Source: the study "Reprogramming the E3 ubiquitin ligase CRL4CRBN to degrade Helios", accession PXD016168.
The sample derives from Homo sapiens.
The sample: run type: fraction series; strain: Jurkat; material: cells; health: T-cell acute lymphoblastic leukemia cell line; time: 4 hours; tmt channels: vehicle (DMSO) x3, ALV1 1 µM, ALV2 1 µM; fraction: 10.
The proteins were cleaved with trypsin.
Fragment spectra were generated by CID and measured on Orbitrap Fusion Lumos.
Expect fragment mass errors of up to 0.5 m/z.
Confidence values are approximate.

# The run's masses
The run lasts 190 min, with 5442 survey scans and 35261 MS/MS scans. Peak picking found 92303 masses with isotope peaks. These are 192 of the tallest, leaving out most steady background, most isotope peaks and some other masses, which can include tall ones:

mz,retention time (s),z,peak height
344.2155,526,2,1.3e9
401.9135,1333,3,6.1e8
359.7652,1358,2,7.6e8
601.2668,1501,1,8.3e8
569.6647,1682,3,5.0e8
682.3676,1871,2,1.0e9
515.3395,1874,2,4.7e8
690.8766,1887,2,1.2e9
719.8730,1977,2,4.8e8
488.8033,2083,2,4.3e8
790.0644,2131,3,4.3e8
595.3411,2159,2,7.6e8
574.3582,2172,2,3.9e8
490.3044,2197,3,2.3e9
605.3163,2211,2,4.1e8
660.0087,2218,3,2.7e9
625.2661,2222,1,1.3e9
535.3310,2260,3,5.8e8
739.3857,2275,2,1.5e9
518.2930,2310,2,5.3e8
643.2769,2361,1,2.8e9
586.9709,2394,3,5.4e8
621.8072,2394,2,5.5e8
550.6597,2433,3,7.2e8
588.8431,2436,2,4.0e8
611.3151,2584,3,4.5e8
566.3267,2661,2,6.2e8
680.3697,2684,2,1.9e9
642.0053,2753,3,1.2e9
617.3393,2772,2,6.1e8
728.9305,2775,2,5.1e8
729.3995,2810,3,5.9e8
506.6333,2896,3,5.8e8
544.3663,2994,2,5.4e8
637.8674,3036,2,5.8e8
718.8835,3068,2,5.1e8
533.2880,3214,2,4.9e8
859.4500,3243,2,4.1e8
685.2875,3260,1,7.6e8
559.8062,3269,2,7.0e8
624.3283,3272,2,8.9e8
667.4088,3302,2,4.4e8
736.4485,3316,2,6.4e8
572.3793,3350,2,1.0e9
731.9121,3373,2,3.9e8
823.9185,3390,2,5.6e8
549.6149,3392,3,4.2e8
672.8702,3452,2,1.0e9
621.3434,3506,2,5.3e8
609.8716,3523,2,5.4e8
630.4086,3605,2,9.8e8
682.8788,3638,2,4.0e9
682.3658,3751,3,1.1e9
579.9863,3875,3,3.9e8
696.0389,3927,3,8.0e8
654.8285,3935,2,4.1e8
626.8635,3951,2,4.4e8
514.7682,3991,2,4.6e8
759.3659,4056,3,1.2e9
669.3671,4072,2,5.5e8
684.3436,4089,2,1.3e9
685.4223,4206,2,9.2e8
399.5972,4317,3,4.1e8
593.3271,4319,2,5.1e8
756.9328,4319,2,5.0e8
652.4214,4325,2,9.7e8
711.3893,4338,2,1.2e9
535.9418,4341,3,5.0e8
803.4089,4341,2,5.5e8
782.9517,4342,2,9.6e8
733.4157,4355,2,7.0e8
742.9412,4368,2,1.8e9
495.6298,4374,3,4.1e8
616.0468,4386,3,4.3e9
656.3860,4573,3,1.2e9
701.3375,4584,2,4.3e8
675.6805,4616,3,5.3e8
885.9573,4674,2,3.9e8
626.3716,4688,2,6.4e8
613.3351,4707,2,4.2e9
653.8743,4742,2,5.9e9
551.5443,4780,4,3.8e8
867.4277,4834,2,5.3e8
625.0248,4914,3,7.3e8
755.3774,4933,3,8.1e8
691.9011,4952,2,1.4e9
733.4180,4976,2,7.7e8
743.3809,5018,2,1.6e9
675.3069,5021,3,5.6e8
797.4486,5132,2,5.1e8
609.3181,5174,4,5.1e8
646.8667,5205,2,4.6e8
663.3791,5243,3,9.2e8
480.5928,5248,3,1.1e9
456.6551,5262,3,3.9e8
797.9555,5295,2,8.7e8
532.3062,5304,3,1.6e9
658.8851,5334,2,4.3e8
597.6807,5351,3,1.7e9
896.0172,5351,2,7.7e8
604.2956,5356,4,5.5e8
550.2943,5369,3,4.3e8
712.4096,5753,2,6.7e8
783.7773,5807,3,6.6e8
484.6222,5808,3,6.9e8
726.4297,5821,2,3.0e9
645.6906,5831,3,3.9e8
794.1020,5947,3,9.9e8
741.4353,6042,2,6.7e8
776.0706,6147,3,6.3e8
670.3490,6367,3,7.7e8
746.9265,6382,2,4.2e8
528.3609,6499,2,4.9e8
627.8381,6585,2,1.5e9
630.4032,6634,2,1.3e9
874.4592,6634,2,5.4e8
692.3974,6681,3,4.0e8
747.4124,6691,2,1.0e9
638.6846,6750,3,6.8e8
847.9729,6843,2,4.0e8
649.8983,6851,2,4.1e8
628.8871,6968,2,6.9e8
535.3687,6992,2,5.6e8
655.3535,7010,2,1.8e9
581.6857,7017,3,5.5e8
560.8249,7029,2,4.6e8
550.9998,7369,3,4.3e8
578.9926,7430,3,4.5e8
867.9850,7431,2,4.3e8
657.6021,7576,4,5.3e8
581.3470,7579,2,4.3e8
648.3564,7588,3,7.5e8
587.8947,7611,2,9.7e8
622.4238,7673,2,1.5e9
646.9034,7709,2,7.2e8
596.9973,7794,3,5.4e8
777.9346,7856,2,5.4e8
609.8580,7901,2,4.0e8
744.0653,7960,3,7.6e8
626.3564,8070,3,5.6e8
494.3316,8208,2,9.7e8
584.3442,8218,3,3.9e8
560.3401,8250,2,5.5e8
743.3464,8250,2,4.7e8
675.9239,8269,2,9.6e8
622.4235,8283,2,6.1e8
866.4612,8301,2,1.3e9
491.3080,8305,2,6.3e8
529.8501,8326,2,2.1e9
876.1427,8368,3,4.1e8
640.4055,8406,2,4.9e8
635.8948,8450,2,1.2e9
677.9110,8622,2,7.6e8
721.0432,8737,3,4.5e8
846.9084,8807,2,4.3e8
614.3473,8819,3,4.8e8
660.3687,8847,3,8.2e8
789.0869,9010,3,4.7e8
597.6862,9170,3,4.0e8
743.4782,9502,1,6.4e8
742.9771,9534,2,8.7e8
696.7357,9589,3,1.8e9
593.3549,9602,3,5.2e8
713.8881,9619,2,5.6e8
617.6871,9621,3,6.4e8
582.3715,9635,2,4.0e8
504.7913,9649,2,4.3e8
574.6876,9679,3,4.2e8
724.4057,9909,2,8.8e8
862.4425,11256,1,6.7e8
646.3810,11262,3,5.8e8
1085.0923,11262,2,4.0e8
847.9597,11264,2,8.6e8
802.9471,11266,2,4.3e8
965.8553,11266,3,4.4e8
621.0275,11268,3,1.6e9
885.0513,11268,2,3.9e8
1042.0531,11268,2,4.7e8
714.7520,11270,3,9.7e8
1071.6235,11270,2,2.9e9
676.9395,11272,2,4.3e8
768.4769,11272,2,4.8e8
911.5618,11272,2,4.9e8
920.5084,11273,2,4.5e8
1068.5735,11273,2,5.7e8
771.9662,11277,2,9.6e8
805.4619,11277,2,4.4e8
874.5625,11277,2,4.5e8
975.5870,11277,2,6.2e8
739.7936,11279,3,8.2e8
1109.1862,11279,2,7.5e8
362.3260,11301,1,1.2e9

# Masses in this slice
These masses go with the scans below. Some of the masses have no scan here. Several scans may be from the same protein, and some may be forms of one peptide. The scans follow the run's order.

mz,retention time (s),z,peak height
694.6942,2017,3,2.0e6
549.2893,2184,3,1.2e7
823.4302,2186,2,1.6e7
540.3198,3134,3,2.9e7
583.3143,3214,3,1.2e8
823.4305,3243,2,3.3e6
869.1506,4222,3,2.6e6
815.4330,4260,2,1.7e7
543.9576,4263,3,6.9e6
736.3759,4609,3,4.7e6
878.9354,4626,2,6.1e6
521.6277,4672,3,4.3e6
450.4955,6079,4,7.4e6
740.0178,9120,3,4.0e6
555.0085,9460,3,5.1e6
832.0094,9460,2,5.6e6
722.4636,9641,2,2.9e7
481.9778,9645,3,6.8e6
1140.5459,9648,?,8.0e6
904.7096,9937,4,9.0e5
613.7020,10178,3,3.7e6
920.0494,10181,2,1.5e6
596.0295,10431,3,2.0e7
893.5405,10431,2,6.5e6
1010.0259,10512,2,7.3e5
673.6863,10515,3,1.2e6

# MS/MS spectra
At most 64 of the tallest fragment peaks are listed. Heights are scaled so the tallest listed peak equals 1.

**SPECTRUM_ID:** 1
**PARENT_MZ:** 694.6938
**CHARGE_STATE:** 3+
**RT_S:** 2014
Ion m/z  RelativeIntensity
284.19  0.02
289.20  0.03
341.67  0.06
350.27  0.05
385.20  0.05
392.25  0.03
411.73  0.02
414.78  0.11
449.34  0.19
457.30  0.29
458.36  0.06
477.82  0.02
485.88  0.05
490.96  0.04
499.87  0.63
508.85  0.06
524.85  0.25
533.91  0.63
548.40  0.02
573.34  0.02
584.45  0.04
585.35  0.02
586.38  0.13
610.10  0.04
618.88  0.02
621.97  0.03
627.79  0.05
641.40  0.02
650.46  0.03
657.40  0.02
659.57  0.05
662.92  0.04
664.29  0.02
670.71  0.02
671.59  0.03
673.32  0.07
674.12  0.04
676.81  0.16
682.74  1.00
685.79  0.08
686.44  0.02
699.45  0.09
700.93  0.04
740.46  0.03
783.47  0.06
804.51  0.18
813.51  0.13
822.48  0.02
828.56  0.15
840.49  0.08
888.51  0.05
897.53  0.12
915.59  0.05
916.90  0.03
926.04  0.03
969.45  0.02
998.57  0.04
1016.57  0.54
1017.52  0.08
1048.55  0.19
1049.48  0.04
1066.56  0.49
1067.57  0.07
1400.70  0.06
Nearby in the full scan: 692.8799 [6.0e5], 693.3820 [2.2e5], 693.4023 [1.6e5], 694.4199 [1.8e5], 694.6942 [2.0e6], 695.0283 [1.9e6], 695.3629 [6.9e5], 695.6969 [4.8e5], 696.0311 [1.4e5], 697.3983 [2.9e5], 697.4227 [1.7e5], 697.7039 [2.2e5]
Putative peptide: [+229.1629]-TSPAIESTPEGTPQPAGGR
Confidence: confident, 99%
Protein: Inositol polyphosphate multikinase (IPMK, Q8NFU5)
Explained peaks: y3 289.20, y8²⁺ 392.25, y9-H2O²⁺ 411.73, b6²⁺ 414.78, y5 457.30, y5 13C 458.36, y11-H2O²⁺ 524.85, y11²⁺ 533.91, b9-H2O²⁺ 548.40, y12²⁺ 584.45, b4 586.38, y13-H2O²⁺ 618.88, b10²⁺ 621.97, y13²⁺ 627.79, b11²⁺ 650.46, b5 699.45, b12²⁺ 700.93, y8 783.47, b14-H2O²⁺ 804.51, b14²⁺ 813.51, y9-H2O 822.48, b6 828.56, y9 840.49, b16-H2O²⁺ 888.51, b16²⁺ or b7-H2O 897.53, b7 915.59, b17²⁺ 926.04, y10 969.45, b8-H2O 998.57, b8 1016.57, b8 13C 1017.52, y11-H2O 1048.55, y11-H2O 13C 1049.48, y11 1066.56, y11 13C 1067.57, b12 1400.70

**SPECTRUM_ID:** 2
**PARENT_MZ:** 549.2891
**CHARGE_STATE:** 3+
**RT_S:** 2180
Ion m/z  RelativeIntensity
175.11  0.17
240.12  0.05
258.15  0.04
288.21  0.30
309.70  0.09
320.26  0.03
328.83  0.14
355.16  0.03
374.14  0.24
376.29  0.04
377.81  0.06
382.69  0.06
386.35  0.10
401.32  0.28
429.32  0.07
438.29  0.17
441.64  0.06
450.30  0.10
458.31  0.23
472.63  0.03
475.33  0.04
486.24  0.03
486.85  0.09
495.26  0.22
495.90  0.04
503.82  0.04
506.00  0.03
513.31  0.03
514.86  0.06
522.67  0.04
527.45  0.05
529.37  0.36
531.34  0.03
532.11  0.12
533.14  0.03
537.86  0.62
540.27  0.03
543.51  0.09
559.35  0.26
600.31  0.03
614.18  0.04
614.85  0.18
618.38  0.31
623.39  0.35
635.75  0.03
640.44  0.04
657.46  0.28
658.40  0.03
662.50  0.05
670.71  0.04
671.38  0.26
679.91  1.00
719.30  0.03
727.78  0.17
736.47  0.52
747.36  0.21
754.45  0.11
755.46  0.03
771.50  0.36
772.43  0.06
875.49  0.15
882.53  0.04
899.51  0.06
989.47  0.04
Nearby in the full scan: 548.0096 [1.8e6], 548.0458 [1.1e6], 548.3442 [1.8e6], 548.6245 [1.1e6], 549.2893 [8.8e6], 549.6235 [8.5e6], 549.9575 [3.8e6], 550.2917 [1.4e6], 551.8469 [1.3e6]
Putative peptide: [+229.1629]-EVC[+57.0215]EQNQQLLR
Confidence: confident, 99%
Protein: Chromosome-associated kinesin KIF4A (KIF4A, O95239)
Explained peaks: y1 175.11, y2 288.21, b3²⁺ 309.70, y6²⁺ 386.35, y3 401.32, b5-H2O²⁺ 429.32, b5²⁺ 438.29, y7²⁺ 450.30, b2 458.31, b6-H2O²⁺ 486.24, b6²⁺ 495.26, y8²⁺ 514.86, y4 529.37, prec-H2O³⁺ 543.51, b7²⁺ 559.35, b3-H2O 600.31, b3 618.38, b8²⁺ 623.39, y5-NH3 640.44, y5 657.46, y5 13C 658.40, b9²⁺ 679.91, b10²⁺ 736.47, b4 747.36, y6-NH3 754.45, y6-NH3 13C 755.46, y6 771.50, y6 13C 772.43, b5 875.49, y7-NH3 882.53, y7 899.51, b6 989.47

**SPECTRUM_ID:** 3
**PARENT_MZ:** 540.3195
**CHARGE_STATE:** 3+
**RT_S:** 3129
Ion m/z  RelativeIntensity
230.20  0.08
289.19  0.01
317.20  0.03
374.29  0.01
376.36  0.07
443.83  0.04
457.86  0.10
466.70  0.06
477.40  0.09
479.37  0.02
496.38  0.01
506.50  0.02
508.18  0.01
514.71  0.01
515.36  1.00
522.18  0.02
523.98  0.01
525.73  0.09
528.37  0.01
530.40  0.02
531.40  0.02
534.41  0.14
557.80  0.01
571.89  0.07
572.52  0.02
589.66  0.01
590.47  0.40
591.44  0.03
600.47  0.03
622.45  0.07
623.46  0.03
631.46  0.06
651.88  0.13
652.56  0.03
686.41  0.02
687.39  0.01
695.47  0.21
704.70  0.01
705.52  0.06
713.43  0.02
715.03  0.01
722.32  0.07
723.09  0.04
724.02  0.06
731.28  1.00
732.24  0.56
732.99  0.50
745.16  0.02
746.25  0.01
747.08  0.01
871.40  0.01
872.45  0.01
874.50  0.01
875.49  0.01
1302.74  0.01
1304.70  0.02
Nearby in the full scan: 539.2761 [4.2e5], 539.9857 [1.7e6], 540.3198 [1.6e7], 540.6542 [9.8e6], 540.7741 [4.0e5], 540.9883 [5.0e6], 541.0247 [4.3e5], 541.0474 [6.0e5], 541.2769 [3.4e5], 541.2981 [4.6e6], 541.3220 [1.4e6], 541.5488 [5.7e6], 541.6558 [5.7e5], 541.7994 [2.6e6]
Putative peptide: [+229.1629]-SFSHRANLTK[+229.1629]
Confidence: confident, 99%
Protein: Zinc finger protein 286A (ZNF286A, Q9HBT8) (or a close relative)
Explained peaks: b1 317.20, y1 376.36, y6²⁺ 466.70, y2 477.40, b7²⁺ 515.36, y7-H2O²⁺ 525.73, b8²⁺ 571.89, y3 590.47, y3 13C 591.44, b9²⁺ 622.45, y9²⁺ 651.88

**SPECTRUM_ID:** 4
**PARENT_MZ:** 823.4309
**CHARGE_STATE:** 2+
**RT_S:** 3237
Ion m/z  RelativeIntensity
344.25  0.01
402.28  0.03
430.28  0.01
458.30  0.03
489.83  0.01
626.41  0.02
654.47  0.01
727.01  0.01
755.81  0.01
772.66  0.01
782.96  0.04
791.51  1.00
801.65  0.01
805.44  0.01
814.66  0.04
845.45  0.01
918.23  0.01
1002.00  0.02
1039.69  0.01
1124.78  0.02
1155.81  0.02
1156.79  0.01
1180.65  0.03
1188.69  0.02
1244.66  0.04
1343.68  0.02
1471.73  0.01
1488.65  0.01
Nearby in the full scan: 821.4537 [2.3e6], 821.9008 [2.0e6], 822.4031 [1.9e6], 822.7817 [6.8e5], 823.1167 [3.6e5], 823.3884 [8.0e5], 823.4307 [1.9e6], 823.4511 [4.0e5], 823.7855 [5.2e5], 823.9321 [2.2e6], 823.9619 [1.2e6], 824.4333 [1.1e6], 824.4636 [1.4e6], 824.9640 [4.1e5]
Putative peptide: [+229.1629]-NNPVM[+15.9949]SLQDQVR
Confidence: probable, 90%
Protein: Heparan sulfate 2-O-sulfotransferase 1 (HS2ST1, Q7LGA3)
Explained peaks: y3 402.28, b2 458.30, prec-H2O²⁺ 814.66, y10 1188.69, b9 1244.66

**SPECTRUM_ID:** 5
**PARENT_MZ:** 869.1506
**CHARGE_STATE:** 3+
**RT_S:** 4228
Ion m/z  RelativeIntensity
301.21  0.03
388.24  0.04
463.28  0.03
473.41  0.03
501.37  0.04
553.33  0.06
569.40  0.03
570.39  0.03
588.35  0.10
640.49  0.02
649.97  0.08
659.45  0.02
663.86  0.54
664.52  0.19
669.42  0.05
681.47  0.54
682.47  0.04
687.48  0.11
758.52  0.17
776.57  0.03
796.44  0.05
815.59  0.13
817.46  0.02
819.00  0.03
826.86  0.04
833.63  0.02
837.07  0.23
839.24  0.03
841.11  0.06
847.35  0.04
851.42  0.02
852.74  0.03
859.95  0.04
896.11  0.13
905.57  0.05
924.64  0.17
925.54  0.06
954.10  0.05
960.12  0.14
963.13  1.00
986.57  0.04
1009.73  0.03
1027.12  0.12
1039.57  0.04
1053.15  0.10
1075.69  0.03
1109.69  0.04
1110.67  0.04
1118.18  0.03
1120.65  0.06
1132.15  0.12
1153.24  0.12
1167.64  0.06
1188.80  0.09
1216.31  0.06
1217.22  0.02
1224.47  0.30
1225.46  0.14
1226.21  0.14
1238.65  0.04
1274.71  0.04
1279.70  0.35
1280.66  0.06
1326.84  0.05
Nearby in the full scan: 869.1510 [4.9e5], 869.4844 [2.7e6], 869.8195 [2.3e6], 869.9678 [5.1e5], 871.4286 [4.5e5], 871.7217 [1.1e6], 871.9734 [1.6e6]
Putative peptide: [+229.1629]-ASLSVAGPGK[+229.1629]PQEEDQPLPAR
Confidence: confident, 99%
Protein: Serine/threonine-protein kinase Nek4 (NEK4, P51957)
Explained peaks: b1 301.21, b2 388.24, y8²⁺ 463.28, a3 473.41, b3 501.37, y5 553.33, b4-H2O 570.39, b4 588.35, a5 659.45, b10²⁺ 663.86, b5-H2O 669.42, y6 681.47, y6 13C 682.47, b5 687.48, b6 758.52, b12²⁺ 776.57, y7 796.44, b7 815.59, y12²⁺ 819.00, b13²⁺ 841.11, y14²⁺ 896.11, b14²⁺ 905.57, y15²⁺ 924.64, b15-H2O²⁺ 954.10, y16²⁺ 960.12, b15²⁺ 963.13, y17²⁺ 1009.73, b16²⁺ 1027.12, y18²⁺ 1053.15, b17²⁺ 1075.69, y19²⁺ 1109.69, b18²⁺ 1132.15, y20²⁺ 1153.24, b20²⁺ 1216.31, y11 1279.70, y11 13C 1280.66, b10 1326.84

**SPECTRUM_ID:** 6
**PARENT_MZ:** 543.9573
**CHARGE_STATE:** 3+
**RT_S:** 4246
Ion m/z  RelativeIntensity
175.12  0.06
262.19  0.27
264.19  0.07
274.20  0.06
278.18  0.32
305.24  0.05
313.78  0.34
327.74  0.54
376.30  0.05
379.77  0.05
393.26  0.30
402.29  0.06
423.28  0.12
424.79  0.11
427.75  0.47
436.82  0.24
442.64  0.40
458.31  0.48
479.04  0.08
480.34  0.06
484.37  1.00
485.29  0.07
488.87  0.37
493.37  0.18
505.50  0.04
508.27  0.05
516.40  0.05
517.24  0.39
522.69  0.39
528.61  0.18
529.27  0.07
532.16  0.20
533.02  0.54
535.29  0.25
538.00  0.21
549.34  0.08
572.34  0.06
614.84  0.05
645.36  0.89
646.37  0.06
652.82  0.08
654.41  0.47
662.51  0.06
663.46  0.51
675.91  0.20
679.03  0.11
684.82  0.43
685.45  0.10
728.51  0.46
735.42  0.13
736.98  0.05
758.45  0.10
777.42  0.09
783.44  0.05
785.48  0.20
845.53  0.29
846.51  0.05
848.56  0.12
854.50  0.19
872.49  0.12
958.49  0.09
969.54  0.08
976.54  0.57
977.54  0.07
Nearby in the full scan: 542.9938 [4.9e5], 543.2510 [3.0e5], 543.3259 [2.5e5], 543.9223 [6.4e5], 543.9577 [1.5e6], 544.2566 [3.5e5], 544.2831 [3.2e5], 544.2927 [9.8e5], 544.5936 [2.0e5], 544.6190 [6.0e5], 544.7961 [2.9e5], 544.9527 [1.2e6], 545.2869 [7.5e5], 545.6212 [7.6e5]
Putative peptide: [+229.1629]-NNPVMSLQDQVR
Confidence: confident, 99%
Protein: Heparan sulfate 2-O-sulfotransferase 1 (HS2ST1, Q7LGA3)
Explained peaks: y1 175.12, y2 274.20, y6²⁺ 379.77, y3 402.29, y7²⁺ 423.28, b6-H2O²⁺ 427.75, b6²⁺ 436.82, b2 458.31, b7-H2O²⁺ 484.37, y8²⁺ 488.87, b7²⁺ 493.37, y4 517.24, y9-H2O²⁺ 529.27, prec-H2O³⁺ 538.00, b9²⁺ 614.84, y5 645.36, y5 13C 646.37, b4 654.41, b10²⁺ 679.03, b11²⁺ 728.51, y6 758.45, b5 785.48, y7 845.53, y7 13C 846.51, b6-H2O 854.50, b6 872.49, y8-H2O 958.49, y8 976.54, y8 13C 977.54

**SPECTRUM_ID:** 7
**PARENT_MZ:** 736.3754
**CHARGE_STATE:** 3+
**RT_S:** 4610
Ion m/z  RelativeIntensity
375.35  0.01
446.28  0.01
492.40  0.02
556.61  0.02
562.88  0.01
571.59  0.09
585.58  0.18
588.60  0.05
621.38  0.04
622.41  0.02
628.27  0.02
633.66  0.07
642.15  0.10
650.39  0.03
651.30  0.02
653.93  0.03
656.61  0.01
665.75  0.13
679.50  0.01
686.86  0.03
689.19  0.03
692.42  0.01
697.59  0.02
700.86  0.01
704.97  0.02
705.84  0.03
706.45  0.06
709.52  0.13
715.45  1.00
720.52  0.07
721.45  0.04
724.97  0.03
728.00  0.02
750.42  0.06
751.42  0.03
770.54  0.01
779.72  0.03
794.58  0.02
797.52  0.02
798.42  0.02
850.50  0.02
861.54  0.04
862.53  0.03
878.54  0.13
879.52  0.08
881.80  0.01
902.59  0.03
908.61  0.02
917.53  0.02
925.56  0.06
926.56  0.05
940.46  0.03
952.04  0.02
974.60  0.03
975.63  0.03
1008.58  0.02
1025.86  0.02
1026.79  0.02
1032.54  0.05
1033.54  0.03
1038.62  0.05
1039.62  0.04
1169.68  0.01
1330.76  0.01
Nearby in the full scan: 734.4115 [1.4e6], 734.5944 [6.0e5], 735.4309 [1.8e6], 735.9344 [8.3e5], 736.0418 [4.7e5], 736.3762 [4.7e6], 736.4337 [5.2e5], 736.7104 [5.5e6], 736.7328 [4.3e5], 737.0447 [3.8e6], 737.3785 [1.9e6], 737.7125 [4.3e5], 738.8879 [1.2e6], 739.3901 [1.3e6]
Putative peptide: [+229.1629]-YVEEQPGHLQM[+15.9949]GFASIR
Confidence: confident, 99%
Protein: MICOS complex subunit MIC27 (APOOL, Q6UXV4)
Explained peaks: b8²⁺ 585.58, b3 621.38, b9²⁺ 642.15, y6 650.39, y12²⁺ 665.75, b10²⁺ 705.84, b4 750.42, b4 13C 751.42, y7 797.52, b5-NH3 861.54, b5 878.54, b5 13C 879.52, y8 925.56, b6 975.63, b7 1032.54, b7 13C 1033.54, y9 1038.62

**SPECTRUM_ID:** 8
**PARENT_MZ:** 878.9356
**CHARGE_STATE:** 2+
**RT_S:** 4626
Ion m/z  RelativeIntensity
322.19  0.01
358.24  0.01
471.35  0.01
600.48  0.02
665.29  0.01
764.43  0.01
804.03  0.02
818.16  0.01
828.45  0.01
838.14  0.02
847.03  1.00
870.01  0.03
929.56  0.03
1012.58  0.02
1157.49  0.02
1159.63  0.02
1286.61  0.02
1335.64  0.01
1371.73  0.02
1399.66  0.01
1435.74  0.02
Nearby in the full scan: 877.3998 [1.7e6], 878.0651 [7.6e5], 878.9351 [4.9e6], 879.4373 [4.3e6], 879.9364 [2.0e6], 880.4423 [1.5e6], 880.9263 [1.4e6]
Putative peptide: [+229.1629]-QIESLETEM[+15.9949]EFR
Confidence: probable, 90%
Protein: Chromosome-associated kinesin KIF4A (KIF4A, O95239)
Explained peaks: y2 322.19, b1 358.24, b2 471.35, prec-H2O²⁺ 870.01, b6 929.56, b7-H2O 1012.58, b8 1159.63, b10 1435.74

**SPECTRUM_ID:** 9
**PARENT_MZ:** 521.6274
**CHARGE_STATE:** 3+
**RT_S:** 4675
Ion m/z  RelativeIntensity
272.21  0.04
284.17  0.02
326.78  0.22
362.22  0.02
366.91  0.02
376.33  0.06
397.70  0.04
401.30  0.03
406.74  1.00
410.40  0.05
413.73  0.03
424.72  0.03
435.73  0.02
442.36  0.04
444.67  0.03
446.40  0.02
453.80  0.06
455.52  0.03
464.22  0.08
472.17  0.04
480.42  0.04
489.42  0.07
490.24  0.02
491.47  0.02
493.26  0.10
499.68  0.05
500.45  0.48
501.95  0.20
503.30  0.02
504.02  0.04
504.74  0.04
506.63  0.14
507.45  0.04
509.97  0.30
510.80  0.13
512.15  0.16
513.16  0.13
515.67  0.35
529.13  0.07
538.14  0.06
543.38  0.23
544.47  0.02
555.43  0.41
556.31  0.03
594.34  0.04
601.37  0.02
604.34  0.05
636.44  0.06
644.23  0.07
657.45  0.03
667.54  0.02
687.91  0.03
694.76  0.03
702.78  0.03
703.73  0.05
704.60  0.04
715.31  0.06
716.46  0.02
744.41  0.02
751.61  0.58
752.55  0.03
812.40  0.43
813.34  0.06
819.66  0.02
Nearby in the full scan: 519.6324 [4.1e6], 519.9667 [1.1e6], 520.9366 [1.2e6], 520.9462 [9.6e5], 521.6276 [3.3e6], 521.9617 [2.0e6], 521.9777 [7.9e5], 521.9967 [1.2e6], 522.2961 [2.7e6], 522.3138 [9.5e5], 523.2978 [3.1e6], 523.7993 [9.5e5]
Putative peptide: [+229.1629]-LVLPVPADGHC[+57.0215]R
Confidence: confident, 99%
Protein: BAH and coiled-coil domain-containing protein 1 (BAHCC1, Q9P281)
Explained peaks: b4²⁺ 326.78, y7²⁺ 406.74, b2 442.36, y3 472.17, y9²⁺ 504.74, y4-NH3 512.15, prec-H2O³⁺ 515.67, b3 555.43, b3 13C 556.31, y5 644.23, y6 715.31, y6 13C 716.46, b5 751.61, b5 13C 752.55, y7 812.40, y7 13C 813.34

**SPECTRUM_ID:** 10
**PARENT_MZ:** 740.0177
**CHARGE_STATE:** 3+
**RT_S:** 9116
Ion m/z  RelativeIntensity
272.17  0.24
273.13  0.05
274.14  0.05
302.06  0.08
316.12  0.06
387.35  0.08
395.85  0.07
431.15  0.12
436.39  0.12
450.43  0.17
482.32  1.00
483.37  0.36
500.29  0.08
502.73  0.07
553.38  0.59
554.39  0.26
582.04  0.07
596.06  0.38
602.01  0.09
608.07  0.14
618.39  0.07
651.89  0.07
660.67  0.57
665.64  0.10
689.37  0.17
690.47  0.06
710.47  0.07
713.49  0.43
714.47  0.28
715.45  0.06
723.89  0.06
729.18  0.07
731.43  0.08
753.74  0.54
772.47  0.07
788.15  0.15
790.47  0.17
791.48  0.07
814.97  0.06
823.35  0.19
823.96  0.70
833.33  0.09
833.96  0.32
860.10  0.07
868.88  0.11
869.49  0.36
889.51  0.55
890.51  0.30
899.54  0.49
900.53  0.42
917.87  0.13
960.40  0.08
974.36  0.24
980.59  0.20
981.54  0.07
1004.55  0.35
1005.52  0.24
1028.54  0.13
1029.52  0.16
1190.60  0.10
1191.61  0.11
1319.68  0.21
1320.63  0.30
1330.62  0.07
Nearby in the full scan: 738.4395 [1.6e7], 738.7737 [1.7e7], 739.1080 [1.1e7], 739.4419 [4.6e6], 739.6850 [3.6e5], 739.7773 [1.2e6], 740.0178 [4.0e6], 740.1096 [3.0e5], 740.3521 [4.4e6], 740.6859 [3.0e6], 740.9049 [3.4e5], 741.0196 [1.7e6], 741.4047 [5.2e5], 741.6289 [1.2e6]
Putative peptide: [+229.1629]-C[+57.0215]NNATVDWEWC[+57.0215]APLPR
Confidence: confident, 99%
Protein: Kelch repeat and BTB domain-containing protein 4 (KBTBD4, Q9NVX7)
Explained peaks: y2 272.17, b5²⁺ 395.85, y7²⁺ 450.43, y4 482.32, y4 13C 483.37, y5 553.38, y5 13C 554.39, b8²⁺ 596.06, y9²⁺ 608.07, b3 618.39, b9²⁺ 660.67, y10²⁺ 665.64, b4 689.37, b4 13C 690.47, y6 713.49, b10²⁺ 753.74, b5-H2O 772.47, b5 790.47, b5 13C 791.48, b11²⁺ 833.33, b12-H2O²⁺ 860.10, b12²⁺ 868.88, b6 889.51, b6 13C 890.51, y7 899.54, b13²⁺ 917.87, b14²⁺ 974.36, b7 1004.55, b7 13C 1005.52, y8 1028.54, b8 1190.60, b9 1319.68

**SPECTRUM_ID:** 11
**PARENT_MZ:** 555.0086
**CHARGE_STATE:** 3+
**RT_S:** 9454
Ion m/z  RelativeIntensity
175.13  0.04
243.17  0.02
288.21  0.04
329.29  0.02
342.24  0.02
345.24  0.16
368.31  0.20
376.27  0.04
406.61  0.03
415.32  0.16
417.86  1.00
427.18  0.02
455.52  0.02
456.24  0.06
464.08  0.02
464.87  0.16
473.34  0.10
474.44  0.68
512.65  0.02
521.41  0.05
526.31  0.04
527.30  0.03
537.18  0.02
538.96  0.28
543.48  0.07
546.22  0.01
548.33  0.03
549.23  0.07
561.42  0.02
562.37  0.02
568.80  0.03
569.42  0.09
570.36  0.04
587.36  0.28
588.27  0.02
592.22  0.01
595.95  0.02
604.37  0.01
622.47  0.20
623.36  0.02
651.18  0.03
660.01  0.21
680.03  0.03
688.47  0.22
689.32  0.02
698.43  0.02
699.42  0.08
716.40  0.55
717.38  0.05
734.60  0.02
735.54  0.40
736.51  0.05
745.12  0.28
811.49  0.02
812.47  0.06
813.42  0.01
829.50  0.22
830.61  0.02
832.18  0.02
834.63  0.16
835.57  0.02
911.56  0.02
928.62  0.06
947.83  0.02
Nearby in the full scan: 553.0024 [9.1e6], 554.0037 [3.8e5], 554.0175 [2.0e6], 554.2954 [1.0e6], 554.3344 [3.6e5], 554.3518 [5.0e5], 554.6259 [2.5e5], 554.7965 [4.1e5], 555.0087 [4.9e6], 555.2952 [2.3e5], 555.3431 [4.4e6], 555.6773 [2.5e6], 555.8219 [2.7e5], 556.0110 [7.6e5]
Putative peptide: [+229.1629]-VPPVIVLENQGLR
Confidence: confident, 99%
Protein: ER membrane protein complex subunit 9 (EMC9, Q9Y3B6)
Explained peaks: y1 175.13, y2 288.21, b1 329.29, y3 345.24, b5²⁺ 368.31, y7²⁺ 415.32, b6²⁺ 417.86, y8²⁺ 464.87, y4 473.34, b7²⁺ 474.44, y9²⁺ 521.41, b8²⁺ 538.96, y5-H2O 569.42, y5 587.36, y5 13C 588.27, b9²⁺ 595.95, b4 622.47, b4 13C 623.36, b10²⁺ 660.01, b11²⁺ 688.47, y6-NH3 699.42, y6 716.40, y6 13C 717.38, b5 735.54, b5 13C 736.51, b12²⁺ 745.12, y7-NH3 812.47, y7-NH3 13C 813.42, y7 829.50, y7 13C 830.61, b6 834.63, b6 13C 835.57, y8 928.62

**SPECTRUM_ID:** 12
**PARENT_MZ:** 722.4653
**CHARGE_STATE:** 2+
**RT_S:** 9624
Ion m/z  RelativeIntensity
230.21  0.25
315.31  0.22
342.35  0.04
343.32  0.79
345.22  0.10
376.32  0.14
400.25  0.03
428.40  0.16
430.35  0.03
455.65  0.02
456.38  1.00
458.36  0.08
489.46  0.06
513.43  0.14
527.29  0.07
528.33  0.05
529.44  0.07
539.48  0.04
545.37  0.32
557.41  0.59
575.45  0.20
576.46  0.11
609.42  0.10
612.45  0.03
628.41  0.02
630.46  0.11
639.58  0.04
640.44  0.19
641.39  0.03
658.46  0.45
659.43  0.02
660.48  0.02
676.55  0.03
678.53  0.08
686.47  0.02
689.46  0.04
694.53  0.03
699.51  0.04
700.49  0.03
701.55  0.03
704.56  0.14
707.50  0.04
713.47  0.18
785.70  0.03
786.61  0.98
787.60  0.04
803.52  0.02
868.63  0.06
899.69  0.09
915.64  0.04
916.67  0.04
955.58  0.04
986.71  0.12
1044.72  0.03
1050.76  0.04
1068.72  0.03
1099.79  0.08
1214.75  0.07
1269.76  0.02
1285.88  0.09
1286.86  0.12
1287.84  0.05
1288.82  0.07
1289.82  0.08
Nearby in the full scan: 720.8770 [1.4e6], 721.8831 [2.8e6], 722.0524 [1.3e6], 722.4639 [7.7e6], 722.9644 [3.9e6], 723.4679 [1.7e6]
Putative peptide: [+229.1629]-DLSIPLSIK[+229.1629]
Confidence: confident, 99%
Protein: Ubiquitin carboxyl-terminal hydrolase BAP1 (BAP1, Q92560)
Explained peaks: b1 345.22, y1 376.32, a2 430.35, b2 458.36, y2 489.46, b3-H2O 527.29, b3 545.37, y3 576.46, a4 630.46, b4-H2O 640.44, b4-H2O 13C 641.39, b4 658.46, b4 13C 659.43, y4 689.46, prec-H2O²⁺ 713.47, y5 786.61, y5 13C 787.60, b6 868.63, y6 899.69, b7 955.58, y7 986.71, b8-H2O 1050.76, b8 1068.72, y8 1099.79

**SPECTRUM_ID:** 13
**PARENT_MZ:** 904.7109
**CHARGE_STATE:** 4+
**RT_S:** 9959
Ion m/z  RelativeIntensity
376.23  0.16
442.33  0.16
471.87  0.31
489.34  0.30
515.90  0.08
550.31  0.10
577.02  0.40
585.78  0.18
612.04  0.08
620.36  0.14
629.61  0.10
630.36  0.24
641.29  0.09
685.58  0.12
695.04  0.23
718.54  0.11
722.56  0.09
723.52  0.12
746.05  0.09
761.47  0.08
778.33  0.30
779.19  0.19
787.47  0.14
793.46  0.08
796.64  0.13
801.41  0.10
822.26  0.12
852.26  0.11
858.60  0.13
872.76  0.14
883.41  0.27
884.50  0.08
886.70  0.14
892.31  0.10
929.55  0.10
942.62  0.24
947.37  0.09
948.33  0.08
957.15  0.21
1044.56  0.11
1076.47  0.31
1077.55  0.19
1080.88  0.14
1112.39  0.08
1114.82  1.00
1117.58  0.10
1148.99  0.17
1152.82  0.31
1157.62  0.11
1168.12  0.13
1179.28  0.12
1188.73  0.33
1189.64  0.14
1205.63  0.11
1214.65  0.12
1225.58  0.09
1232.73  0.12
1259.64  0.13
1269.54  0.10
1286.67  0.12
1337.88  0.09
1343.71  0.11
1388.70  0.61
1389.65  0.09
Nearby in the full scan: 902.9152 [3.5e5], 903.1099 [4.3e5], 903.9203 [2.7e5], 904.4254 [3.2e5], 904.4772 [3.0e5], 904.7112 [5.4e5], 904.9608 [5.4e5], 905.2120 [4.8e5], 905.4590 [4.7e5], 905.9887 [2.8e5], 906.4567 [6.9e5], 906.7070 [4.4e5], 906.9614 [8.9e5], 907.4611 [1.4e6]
Putative peptide: [+229.1629]-EEEGLAN[+0.9840]GSAAEPAM[+15.9949]PNTYGVEPLPQEVLK[+229.1629]
Confidence: probable, 85%
Protein: DNA replication licensing factor MCM2 (MCM2, P49736)
Explained peaks: y1 376.23, y6²⁺ 471.87, y2 489.34, y8²⁺ 577.02, b5 787.47, b6 858.60, y6 942.62, y15²⁺ 957.15, y18²⁺ 1114.82, b9 1117.58, y8 1152.82, b21²⁺ 1168.12, y19²⁺ 1179.28, b10 1188.73, b10 13C 1189.64, y20²⁺ 1214.65, b22²⁺ 1232.73, b11 1259.64, b24²⁺ 1337.88, b12 1388.70, b12 13C 1389.65

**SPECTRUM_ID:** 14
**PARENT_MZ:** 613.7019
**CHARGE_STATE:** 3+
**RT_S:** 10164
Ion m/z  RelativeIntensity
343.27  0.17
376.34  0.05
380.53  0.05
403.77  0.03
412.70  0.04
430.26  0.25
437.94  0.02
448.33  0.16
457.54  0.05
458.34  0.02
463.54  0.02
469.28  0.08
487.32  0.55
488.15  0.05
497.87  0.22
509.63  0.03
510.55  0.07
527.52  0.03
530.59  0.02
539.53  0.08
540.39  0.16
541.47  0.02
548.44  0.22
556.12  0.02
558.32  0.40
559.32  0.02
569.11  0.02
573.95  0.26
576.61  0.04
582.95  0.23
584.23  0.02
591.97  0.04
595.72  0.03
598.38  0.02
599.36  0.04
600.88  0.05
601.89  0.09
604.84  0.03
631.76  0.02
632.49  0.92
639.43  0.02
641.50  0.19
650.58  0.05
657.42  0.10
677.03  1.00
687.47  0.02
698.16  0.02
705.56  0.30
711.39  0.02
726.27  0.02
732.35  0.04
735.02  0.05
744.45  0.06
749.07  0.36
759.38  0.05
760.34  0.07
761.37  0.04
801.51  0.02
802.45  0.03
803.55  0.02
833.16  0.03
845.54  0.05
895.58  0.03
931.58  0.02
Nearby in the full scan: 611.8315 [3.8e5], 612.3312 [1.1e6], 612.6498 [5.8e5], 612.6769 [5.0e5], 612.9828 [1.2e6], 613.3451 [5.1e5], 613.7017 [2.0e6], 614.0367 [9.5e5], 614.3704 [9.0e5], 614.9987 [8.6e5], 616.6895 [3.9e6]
Putative peptide: [+229.1629]-IPAVTLAVTSVAGSPAR
Confidence: confident, 99%
Protein: Microtubule cross-linking factor 1 (MTCL1, Q9Y4B5)
Explained peaks: y3 or b1 343.27, y4 430.26, b7²⁺ 448.33, y5-H2O 469.28, y5 487.32, y5 13C 488.15, b8²⁺ 497.87, b9-H2O²⁺ 539.53, b9²⁺ 548.44, y6 558.32, y6 13C 559.32, b10-H2O²⁺ 582.95, b11-H2O²⁺ 632.49, y7-H2O 639.43, b11²⁺ 641.50, y7 657.42, b12²⁺ 677.03, b13²⁺ 705.56, y8 744.45, y16²⁺ or b14²⁺ 749.07, y9 845.54, b7 895.58

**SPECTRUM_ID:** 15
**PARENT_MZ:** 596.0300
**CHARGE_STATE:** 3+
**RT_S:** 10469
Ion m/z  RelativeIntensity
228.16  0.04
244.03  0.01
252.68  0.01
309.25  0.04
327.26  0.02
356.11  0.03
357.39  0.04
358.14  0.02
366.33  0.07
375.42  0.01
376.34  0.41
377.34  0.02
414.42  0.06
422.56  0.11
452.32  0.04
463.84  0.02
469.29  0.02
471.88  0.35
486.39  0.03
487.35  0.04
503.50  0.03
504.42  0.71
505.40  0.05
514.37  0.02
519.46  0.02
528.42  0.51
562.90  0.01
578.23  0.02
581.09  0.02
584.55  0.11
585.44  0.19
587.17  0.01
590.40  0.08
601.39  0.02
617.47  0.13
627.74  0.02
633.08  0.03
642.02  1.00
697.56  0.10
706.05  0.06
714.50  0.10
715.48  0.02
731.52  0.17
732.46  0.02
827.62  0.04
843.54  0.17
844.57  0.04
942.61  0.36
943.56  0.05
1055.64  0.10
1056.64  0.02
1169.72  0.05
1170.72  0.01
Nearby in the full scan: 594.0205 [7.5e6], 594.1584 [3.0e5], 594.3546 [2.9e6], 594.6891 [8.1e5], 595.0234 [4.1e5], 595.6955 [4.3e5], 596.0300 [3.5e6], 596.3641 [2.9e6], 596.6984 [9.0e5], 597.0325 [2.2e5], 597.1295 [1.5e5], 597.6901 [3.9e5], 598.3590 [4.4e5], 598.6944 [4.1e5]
Putative peptide: [+229.1629]-ELELEVINLQK[+229.1629]
Confidence: confident, 99%
Protein: Chromosome-associated kinesin KIF4A (KIF4A, O95239)
Explained peaks: y3²⁺ 309.25, y4²⁺ 366.33, y1 376.34, y1 13C 377.34, b5²⁺ 422.56, b6²⁺ 471.88, y2-H2O 486.39, y2-NH3 487.35, y2 504.42, y2 13C 505.40, b7-H2O²⁺ 519.46, b7²⁺ 528.42, y8-H2O²⁺ 584.55, b8²⁺ 585.44, b3 601.39, y3 617.47, b9-H2O²⁺ 633.08, b9²⁺ 642.02, b4 or y10²⁺ 714.50, y4 731.52, y4 13C 732.46, y5-NH3 827.62, b5 843.54, b6 942.61, b7 1055.64, b7 13C 1056.64, b8 1169.72, b8 13C 1170.72

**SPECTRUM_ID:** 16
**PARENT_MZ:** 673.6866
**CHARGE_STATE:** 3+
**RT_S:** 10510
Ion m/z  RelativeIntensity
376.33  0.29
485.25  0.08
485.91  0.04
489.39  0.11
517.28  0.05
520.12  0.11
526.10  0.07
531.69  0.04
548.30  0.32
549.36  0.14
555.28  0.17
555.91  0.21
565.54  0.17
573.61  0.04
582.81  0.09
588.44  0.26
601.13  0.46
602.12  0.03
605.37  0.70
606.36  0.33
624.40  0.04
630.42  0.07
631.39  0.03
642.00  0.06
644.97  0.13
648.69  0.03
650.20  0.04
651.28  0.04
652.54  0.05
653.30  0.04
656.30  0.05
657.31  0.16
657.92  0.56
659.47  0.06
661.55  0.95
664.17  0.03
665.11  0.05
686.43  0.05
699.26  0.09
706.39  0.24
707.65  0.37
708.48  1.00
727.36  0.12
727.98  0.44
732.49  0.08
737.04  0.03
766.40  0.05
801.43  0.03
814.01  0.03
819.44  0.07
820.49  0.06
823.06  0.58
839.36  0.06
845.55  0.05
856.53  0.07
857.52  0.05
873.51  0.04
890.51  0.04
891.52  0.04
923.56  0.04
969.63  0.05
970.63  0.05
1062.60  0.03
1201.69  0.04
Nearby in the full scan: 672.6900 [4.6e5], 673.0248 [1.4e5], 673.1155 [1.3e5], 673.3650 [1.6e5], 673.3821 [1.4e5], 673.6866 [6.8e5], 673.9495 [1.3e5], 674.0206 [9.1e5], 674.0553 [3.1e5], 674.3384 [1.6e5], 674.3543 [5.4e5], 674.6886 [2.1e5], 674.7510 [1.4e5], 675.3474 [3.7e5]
Putative peptide: [+229.1629]-IGETPELC[+57.0215]ALTGPFER
Confidence: confident, 99%
Protein: tRNA wybutosine-synthesizing protein 4 (LCMT2, O60294)
Explained peaks: y4 548.30, y4 13C 549.36, b8²⁺ 565.54, y5-NH3 588.44, b9²⁺ 601.13, y5 605.37, y5 13C 606.36, b4 630.42, b4 13C 631.39, b10²⁺ 657.31, y6 706.39, b11²⁺ 707.65, b5 727.36, y7 819.44, b6 856.53, y8 890.51, b7 969.63

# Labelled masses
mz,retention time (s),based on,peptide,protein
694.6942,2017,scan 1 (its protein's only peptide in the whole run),[+229.1629]-TSPAIESTPEGTPQPAGGR,IPMK (rests on one peptide)
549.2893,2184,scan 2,[+229.1629]-EVC[+57.0215]EQNQQLLR,KIF4A
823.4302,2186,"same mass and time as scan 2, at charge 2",[+229.1629]-EVC[+57.0215]EQNQQLLR,KIF4A
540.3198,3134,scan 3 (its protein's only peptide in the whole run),[+229.1629]-SFSHRANLTK[+229.1629],ZNF286A (or a close relative) (rests on one peptide)
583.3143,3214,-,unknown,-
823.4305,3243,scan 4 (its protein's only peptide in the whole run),[+229.1629]-NNPVM[+15.9949]SLQDQVR,HS2ST1 (rests on one peptide)
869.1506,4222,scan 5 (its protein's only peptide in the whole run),[+229.1629]-ASLSVAGPGK[+229.1629]PQEEDQPLPAR,NEK4 (rests on one peptide)
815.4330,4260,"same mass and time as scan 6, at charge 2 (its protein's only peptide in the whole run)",[+229.1629]-NNPVMSLQDQVR,HS2ST1 (rests on one peptide)
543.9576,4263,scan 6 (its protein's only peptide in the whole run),[+229.1629]-NNPVMSLQDQVR,HS2ST1 (rests on one peptide)
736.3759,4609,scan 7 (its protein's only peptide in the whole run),[+229.1629]-YVEEQPGHLQM[+15.9949]GFASIR,APOOL (rests on one peptide)
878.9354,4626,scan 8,[+229.1629]-QIESLETEM[+15.9949]EFR,KIF4A
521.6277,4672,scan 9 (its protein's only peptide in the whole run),[+229.1629]-LVLPVPADGHC[+57.0215]R,BAHCC1 (rests on one peptide)
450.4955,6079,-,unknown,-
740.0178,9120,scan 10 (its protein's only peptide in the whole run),[+229.1629]-C[+57.0215]NNATVDWEWC[+57.0215]APLPR,KBTBD4 (rests on one peptide)
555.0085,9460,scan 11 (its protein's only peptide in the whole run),[+229.1629]-VPPVIVLENQGLR,EMC9 (rests on one peptide)
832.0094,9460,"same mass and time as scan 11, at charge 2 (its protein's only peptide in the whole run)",[+229.1629]-VPPVIVLENQGLR,EMC9 (rests on one peptide)
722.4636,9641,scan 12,[+229.1629]-DLSIPLSIK[+229.1629],BAP1
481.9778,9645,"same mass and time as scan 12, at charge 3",[+229.1629]-DLSIPLSIK[+229.1629],BAP1
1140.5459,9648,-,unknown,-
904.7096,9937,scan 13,[+229.1629]-EEEGLAN[+0.9840]GSAAEPAM[+15.9949]PNTYGVEPLPQEVLK[+229.1629],MCM2
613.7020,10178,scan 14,[+229.1629]-IPAVTLAVTSVAGSPAR,MTCL1
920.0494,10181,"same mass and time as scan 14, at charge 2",[+229.1629]-IPAVTLAVTSVAGSPAR,MTCL1
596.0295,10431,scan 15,[+229.1629]-ELELEVINLQK[+229.1629],KIF4A
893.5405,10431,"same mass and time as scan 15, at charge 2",[+229.1629]-ELELEVINLQK[+229.1629],KIF4A
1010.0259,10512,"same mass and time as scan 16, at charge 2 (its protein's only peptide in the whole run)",[+229.1629]-IGETPELC[+57.0215]ALTGPFER,LCMT2 (rests on one peptide)
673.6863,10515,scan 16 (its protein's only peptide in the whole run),[+229.1629]-IGETPELC[+57.0215]ALTGPFER,LCMT2 (rests on one peptide)

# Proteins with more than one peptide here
- Scans 2, 8 and 15: 3 peptides of Chromosome-associated kinesin KIF4A (KIF4A, O95239). These scans cover residues 563-573, 819-830 and 975-985 of its 1232 residues.